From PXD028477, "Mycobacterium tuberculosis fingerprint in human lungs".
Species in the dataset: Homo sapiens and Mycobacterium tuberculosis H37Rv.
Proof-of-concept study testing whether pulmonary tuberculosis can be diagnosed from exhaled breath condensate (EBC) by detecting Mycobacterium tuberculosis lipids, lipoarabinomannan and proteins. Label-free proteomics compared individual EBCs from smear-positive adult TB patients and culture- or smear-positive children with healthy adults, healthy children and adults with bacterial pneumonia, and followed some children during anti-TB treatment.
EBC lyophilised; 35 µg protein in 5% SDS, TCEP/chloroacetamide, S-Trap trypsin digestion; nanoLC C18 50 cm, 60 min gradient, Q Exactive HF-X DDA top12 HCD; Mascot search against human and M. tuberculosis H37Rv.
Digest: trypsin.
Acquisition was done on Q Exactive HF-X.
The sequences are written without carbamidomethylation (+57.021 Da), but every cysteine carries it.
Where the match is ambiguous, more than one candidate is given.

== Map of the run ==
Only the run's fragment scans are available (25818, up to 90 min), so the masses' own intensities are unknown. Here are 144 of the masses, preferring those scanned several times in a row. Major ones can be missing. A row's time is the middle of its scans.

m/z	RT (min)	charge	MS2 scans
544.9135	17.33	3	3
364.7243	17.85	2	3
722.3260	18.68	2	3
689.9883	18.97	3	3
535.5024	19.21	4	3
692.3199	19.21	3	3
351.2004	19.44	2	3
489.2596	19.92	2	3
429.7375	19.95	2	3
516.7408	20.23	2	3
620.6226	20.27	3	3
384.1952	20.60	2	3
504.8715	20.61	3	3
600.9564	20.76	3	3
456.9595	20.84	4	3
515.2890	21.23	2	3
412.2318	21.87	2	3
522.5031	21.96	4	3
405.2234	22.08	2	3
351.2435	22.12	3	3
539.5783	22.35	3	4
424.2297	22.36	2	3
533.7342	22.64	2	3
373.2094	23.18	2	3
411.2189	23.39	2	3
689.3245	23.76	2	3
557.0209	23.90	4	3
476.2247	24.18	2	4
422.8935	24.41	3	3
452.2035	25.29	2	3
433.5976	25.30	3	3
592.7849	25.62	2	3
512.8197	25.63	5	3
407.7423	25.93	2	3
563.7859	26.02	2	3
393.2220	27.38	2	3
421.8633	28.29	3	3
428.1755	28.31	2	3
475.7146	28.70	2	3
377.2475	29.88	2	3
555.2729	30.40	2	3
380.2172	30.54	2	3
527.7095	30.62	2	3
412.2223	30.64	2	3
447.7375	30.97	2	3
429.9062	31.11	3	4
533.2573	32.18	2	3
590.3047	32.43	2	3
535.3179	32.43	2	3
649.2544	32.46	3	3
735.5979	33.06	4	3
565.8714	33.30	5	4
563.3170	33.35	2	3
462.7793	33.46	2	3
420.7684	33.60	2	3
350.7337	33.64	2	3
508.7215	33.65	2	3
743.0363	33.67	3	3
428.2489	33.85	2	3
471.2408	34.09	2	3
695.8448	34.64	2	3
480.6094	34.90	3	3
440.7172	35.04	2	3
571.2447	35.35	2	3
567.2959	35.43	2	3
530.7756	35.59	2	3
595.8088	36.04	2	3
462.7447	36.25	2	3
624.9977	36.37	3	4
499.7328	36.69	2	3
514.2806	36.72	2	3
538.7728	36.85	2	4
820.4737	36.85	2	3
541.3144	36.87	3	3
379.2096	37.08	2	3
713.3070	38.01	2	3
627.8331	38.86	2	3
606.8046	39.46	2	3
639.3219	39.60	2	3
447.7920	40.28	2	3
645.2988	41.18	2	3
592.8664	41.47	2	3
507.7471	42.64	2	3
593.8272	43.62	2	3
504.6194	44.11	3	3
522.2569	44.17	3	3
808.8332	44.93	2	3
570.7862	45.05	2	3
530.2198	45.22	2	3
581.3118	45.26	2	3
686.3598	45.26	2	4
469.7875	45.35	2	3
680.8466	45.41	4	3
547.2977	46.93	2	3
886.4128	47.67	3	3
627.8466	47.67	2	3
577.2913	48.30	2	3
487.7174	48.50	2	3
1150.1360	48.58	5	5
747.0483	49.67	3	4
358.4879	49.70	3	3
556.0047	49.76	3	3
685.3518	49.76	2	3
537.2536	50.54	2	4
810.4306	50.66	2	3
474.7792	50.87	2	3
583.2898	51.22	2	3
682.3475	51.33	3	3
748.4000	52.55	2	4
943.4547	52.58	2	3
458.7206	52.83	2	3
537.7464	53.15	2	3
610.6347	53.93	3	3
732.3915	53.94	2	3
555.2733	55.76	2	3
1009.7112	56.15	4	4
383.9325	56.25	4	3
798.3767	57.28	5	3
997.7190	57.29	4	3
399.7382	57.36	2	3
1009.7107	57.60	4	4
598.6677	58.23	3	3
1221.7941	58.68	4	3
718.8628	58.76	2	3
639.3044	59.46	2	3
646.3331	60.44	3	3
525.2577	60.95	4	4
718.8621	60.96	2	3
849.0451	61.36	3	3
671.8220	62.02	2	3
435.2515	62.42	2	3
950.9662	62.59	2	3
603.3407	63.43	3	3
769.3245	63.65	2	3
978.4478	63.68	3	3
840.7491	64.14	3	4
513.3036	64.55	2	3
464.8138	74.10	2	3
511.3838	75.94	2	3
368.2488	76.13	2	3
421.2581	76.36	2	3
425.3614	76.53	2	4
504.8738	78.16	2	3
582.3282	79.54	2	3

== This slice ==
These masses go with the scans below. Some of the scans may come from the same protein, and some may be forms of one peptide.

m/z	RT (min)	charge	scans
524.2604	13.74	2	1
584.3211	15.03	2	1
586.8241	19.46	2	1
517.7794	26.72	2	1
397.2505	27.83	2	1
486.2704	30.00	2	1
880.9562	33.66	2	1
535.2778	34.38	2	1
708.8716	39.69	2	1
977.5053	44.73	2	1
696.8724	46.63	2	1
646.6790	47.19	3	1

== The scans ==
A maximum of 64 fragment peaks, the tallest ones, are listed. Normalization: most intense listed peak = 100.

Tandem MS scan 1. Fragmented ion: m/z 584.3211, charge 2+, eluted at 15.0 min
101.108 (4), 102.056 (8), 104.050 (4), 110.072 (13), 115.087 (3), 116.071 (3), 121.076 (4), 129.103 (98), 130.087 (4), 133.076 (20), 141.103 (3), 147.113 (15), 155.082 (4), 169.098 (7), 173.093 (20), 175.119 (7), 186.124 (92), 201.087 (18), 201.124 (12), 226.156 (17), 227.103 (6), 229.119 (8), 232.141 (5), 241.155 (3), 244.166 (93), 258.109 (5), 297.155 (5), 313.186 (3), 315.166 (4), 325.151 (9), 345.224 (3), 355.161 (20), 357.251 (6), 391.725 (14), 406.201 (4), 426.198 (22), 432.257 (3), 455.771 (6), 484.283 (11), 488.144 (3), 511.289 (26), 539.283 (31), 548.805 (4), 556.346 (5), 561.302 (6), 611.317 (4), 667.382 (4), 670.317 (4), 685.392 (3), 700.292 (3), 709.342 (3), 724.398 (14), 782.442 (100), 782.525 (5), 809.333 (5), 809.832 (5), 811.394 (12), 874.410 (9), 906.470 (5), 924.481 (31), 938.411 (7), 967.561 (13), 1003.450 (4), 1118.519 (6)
Ranking: {"AEGKPEQALPK": "near certain"}
Identified fragments: 101.108 = immonium K, 102.056 = immonium E, 129.103 = y1-H2O, 130.087 = y1-NH3, 147.113 = y1, 173.093 = a2, 186.124 = int. GK, 201.087 = b2, 226.156 = y2-H2O, 227.103 = int. PE, 244.166 = y2, 258.109 = b3, 297.155 = int. EGK-H2O, 313.186 = int. QAL, 315.166 = int. EGK, 355.161 = int. PEQ, 357.251 = y3, 391.725 = y7++, 406.201 = b8++, 426.198 = int. PEQA, 455.771 = y8++, 484.283 = y9++, 539.283 = int. PEQAL, 548.805 = y10++, 556.346 = y5, 667.382 = y6-H2O, 685.392 = y6, 782.442 = y7, 811.394 = b8, 906.470 = b9-H2O, 924.481 = b9, 967.561 = y9

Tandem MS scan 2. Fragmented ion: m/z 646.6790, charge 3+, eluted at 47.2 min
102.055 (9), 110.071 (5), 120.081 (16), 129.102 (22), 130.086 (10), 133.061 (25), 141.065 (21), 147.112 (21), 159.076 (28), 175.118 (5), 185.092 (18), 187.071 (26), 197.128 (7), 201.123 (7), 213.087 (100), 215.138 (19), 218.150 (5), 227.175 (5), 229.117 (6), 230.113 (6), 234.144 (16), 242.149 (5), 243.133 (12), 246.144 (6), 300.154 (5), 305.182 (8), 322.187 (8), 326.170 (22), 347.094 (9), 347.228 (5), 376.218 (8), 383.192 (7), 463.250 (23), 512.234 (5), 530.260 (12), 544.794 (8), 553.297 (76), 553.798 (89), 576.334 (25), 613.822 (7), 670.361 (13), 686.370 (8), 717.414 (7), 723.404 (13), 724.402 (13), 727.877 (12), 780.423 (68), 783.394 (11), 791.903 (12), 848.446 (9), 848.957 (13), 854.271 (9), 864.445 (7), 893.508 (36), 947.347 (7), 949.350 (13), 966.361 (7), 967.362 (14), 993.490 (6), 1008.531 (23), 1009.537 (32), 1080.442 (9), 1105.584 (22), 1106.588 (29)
Ranking: {"ELLQDLGREPTPEELAK": "near certain"}
Identified fragments: 102.055 = a1, 129.102 = y1-H2O, 130.086 = y1-NH3, 147.112 = y1, 201.123 = y2-NH3, 215.138 = a2, 218.150 = y2, 243.133 = b2, 613.822 = y11++, 670.361 = y12++, 686.370 = y6, 727.877 = y13++, 783.394 = y14-NH3++, 791.903 = y14++, 848.446 = y15++
Probably mixed in: GEPDLGFISAASK/2 at m/z 646.33, with 187.071 = b2, 234.144 = y2, 305.182 = y3, 376.218 = y4, 463.250 = y5, 512.234 = b5, 576.334 = y6, 723.404 = y7, 780.423 = y8, 893.508 = y9, 1008.531 = y10, 1105.584 = y11

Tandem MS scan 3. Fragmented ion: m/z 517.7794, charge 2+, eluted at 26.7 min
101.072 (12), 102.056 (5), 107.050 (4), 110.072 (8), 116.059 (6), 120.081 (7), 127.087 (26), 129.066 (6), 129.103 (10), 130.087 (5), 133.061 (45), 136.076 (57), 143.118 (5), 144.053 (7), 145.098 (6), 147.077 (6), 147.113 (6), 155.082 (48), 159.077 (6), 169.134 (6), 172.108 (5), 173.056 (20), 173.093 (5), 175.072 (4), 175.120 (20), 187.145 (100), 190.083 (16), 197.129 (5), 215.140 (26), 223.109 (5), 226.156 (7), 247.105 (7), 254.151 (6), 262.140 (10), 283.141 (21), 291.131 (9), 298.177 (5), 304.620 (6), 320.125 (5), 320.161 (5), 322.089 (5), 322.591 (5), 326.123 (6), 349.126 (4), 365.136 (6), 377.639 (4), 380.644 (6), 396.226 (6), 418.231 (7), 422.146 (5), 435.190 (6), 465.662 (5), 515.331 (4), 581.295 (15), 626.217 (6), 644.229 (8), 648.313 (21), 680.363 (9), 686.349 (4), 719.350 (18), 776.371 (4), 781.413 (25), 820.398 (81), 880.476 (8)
Ranking: {"GPVTVYGVDK": "near certain"}
Identified fragments: 127.087 = a2, 129.103 = y1-H2O, 130.087 = y1-NH3, 136.076 = immonium Y, 147.113 = y1, 155.082 = b2, 226.156 = a3, 254.151 = b3, 262.140 = y2, 298.177 = int. PVT, 320.161 = int. VYG, 418.231 = y4, 435.190 = int. YGVD, 581.295 = y5, 680.363 = y6, 781.413 = y7, 880.476 = y8

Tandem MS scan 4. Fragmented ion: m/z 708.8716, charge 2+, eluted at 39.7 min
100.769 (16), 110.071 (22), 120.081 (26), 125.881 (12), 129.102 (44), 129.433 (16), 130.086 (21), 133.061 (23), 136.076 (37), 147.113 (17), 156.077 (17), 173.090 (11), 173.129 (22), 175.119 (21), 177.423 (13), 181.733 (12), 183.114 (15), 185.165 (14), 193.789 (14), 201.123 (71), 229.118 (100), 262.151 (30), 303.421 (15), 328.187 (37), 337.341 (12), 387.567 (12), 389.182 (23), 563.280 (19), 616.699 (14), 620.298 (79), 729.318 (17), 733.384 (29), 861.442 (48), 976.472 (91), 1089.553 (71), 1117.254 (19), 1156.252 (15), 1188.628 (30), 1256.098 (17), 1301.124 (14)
Ranking: {"EVVLDQLGTAESR": "near certain"}
Identified fragments: 175.119 = y1, 201.123 = a2, 229.118 = b2, 262.151 = y2, 328.187 = b3, 563.280 = y5, 620.298 = y6, 733.384 = y7, 861.442 = y8, 976.472 = y9, 1089.553 = y10, 1188.628 = y11

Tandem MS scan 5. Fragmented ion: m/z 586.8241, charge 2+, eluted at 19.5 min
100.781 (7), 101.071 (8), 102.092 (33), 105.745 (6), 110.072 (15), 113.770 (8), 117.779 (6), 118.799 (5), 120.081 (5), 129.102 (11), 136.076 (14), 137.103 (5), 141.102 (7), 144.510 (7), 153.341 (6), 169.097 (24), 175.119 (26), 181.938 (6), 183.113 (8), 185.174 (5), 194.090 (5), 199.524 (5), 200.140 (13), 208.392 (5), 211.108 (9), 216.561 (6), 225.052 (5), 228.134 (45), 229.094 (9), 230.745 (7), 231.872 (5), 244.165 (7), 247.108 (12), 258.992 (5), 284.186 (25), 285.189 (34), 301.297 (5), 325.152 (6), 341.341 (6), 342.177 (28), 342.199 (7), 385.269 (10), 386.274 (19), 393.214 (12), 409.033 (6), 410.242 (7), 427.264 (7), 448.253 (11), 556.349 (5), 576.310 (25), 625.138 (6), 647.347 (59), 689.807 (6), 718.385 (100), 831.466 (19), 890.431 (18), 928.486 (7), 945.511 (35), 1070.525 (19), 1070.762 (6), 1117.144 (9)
Ranking: {"LNNLAAQTATR": "near certain"}
Identified fragments: 101.071 = immonium Q, 175.119 = y1, 200.140 = a2, 211.108 = b2-NH3, 228.134 = b2, 229.094 = int. NN, 325.152 = b3-NH3, 342.177 = b3, 448.253 = y4, 576.310 = y5, 647.347 = y6, 718.385 = y7, 831.466 = y8, 928.486 = y9-NH3, 945.511 = y9

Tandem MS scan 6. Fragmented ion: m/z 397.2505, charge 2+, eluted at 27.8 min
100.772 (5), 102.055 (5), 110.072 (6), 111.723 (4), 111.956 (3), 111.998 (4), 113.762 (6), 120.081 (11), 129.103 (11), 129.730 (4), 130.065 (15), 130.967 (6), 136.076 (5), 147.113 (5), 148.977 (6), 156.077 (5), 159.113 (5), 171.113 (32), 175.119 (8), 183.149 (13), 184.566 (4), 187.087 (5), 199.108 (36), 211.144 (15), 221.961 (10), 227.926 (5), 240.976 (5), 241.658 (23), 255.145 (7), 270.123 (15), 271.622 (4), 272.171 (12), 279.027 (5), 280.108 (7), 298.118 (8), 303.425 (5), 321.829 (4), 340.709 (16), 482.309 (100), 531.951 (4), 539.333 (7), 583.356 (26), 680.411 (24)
Ranking: {"IPTPIPR": "near certain"}
Identified fragments: 171.113 = int. PT-CO, 175.119 = y1, 183.149 = a2, 199.108 = int. PT, 211.144 = b2, 241.658 = y4++, 255.145 = y2-NH3, 272.171 = y2, 340.709 = y6++, 482.309 = y4, 583.356 = y5, 680.411 = y6

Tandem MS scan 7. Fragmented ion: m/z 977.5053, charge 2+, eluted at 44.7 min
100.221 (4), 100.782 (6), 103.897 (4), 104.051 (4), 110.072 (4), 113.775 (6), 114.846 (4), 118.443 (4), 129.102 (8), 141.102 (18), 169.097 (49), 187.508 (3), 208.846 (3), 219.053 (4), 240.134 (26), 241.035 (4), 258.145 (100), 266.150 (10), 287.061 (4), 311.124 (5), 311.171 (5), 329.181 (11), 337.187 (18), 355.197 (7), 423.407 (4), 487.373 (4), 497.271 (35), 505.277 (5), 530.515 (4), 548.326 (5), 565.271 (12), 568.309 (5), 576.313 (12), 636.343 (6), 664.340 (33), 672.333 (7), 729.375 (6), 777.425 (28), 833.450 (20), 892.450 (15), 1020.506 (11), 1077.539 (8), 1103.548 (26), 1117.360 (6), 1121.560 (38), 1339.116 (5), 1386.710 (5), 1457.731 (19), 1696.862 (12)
Ranking: {"ADIQHVLN[Deamidated]GATPPAAPAAPAA": "near certain"}
Identified fragments: 110.072 = immonium H, 141.102 = int. PA-CO, 169.097 = int. PA, 240.134 = y3-H2O, 258.145 = y3, 266.150 = int. PPA, 311.171 = y4-H2O, 329.181 = y4, 337.187 = int. PPAA, 497.271 = y6, 505.277 = int. PPAAPA, 565.271 = b5, 568.309 = y7, 636.343 = a6, 664.340 = b6, 729.375 = b15++, 777.425 = b7, 833.450 = y10, 892.450 = b8, 1020.506 = b10, 1103.548 = b11-H2O, 1121.560 = b11, 1386.710 = b14, 1457.731 = b15, 1696.862 = b18

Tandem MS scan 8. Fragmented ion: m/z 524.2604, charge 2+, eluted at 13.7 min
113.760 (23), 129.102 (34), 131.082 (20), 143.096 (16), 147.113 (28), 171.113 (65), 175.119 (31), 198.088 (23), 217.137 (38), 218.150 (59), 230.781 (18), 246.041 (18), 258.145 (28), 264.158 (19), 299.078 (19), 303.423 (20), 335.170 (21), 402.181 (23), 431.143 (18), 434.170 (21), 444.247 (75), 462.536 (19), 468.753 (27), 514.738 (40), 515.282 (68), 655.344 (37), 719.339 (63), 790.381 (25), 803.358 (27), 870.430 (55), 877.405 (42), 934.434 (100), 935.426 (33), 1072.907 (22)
Ranking: {"IGSAGM[Oxidation]APEAK": "near certain"}
Identified fragments: 129.102 = y1-H2O, 147.113 = y1, 171.113 = b2, 218.150 = y2, 258.145 = b3, 444.247 = y4, 515.282 = y5, 655.344 = y7-CH4SO, 719.339 = y7, 790.381 = y8, 870.430 = y10-CH4SO, 877.405 = y9, 934.434 = y10

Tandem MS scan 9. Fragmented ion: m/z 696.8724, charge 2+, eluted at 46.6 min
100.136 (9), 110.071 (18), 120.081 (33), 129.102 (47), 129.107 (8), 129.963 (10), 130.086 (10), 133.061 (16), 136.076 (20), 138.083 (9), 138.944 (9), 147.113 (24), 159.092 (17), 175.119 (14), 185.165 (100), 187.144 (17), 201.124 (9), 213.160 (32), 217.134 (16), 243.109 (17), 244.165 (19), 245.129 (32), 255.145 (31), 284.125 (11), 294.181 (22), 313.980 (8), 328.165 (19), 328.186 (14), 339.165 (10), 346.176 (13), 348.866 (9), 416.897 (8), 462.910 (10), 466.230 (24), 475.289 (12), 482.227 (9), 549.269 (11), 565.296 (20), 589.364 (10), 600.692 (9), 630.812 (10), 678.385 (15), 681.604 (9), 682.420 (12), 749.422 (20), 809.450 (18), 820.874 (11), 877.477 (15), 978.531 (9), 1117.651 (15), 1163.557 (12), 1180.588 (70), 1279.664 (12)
Ranking: {"LVDSTQAIVGDFK": "near certain"}
Identified fragments: 120.081 = immonium F, 129.102 = y1-H2O, 130.086 = y1-NH3, 147.113 = y1, 185.165 = a2, 213.160 = b2, 294.181 = y2, 328.186 = b3, 466.230 = y4, 565.296 = y5, 678.385 = y6, 749.422 = y7, 877.477 = y8, 978.531 = y9, 1163.557 = y11-NH3, 1180.588 = y11, 1279.664 = y12

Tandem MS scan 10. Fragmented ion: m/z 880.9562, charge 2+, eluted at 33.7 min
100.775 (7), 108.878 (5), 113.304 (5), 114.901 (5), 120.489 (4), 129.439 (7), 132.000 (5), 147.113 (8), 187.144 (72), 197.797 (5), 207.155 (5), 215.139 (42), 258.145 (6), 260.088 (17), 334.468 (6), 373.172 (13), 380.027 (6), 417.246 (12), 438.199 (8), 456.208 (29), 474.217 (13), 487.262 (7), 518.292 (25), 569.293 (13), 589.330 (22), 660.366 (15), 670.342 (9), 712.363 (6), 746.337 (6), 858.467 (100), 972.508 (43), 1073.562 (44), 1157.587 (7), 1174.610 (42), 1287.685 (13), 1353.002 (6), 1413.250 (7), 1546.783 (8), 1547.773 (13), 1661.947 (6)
Ranking: {"TLSGDLTTNPTAATGNVK": "near certain"}
Identified fragments: 147.113 = y1, 187.144 = a2, 215.139 = b2, 258.145 = int. LSG, 260.088 = int. SGD, 373.172 = int. LSGD, 417.246 = y4, 456.208 = b5-H2O, 474.217 = b5, 518.292 = y5, 569.293 = b6-H2O, 589.330 = y6, 660.366 = y7, 670.342 = b7-H2O, 858.467 = y9, 972.508 = y10, 1073.562 = y11, 1157.587 = y12-NH3, 1174.610 = y12, 1287.685 = y13, 1546.783 = y16, 1547.773 = y16 iso1

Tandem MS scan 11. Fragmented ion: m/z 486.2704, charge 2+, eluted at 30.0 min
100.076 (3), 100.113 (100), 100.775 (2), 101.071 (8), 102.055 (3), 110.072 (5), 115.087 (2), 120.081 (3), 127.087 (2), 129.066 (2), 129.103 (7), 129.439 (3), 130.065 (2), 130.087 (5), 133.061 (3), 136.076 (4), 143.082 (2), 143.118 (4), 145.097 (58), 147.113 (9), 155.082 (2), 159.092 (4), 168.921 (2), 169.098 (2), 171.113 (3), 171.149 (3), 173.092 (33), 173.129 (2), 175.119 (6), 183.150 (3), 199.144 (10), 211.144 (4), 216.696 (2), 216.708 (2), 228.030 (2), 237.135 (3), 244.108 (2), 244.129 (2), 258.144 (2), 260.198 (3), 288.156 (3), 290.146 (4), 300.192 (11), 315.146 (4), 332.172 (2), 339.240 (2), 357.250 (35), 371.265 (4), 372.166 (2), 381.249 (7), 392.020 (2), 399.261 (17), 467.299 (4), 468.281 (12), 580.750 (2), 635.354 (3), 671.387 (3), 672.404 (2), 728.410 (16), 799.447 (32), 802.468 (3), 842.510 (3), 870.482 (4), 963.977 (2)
Ranking: {"TAAGWQPLK": "near certain"}
Identified fragments: 101.071 = immonium Q, 115.087 = int. AA-CO, 129.066 = int. AG, 129.103 = y1-H2O, 130.087 = y1-NH3, 143.082 = int. AA, 145.097 = a2, 147.113 = y1, 155.082 = b2-H2O, 159.092 = immonium W, 173.092 = b2, 183.150 = int. PL-CO, 211.144 = int. PL, 244.108 = int. GW, 244.129 = b3, 260.198 = y2, 315.146 = int. WQ, 339.240 = y3-H2O, 357.250 = y3, 372.166 = int. GWQ, 467.299 = y4-H2O, 468.281 = y4-NH3, 671.387 = y5, 728.410 = y6, 799.447 = y7, 870.482 = y8

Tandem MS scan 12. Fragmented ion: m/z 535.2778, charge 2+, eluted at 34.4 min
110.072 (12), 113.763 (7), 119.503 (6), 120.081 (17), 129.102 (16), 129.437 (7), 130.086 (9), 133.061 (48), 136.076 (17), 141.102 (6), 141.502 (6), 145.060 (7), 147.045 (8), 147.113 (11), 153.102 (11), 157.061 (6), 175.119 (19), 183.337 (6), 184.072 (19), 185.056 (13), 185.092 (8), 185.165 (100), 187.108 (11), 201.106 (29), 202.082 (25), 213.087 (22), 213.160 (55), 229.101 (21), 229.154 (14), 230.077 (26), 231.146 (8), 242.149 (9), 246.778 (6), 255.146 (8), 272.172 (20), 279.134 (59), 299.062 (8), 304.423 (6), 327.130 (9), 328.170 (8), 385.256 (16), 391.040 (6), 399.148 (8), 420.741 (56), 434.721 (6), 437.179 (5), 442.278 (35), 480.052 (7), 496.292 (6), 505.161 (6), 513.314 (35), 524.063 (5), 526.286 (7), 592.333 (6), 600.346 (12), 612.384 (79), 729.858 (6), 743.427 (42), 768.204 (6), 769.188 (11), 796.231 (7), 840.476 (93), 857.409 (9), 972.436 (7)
Ranking: {"NDPMVQIPR": "near certain"}
Identified fragments: 175.119 = y1, 202.082 = a2, 230.077 = b2, 255.146 = y2-NH3, 272.172 = y2, 327.130 = b3, 328.170 = int. PMV, 385.256 = y3, 420.741 = y7++, 496.292 = y4-NH3, 513.314 = y4, 612.384 = y5, 743.427 = y6, 840.476 = y7

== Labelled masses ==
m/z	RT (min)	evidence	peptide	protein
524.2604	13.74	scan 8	IGSAGM[Oxidation]APEAK	Possible conserved exported protein (O07236)
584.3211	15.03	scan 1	AEGKPEQALPK	tsf
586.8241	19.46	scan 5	LNNLAAQTATR	mce1F
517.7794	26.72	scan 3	GPVTVYGVDK	dapD
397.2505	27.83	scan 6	IPTPIPR	aspS
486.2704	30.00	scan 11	TAAGWQPLK	Possible conserved exported protein (O07236)
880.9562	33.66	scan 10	TLSGDLTTNPTAATGNVK	lprG
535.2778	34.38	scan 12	NDPMVQIPR	fbpC
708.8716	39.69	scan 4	EVVLDQLGTAESR	eccCb1
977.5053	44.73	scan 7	ADIQHVLN[Deamidated]GATPPAAPAAPAA	fbpC
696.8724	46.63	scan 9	LVDSTQAIVGDFK	mce1F
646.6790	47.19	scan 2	ELLQDLGREPTPEELAK	sigA

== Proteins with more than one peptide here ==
- Scans 5 and 9: 2 peptides of Mce-family protein Mce1F (mce1F, L0T2W6, Mycobacterium tuberculosis). These scans cover residues 176-188 and 222-232 of its 515 residues.
- Scans 7 and 12: 2 peptides of Diacylglycerol acyltransferase/mycolyltransferase Ag85C (fbpC, P9WQN9, Mycobacterium tuberculosis). These scans cover residues 235-243 and 320-340 of its 340 residues.
- Scans 8 and 11: 2 peptides of Possible conserved exported protein (Rv0309, O07236, Mycobacterium tuberculosis). These scans cover residues 62-70 and 77-87 of its 218 residues.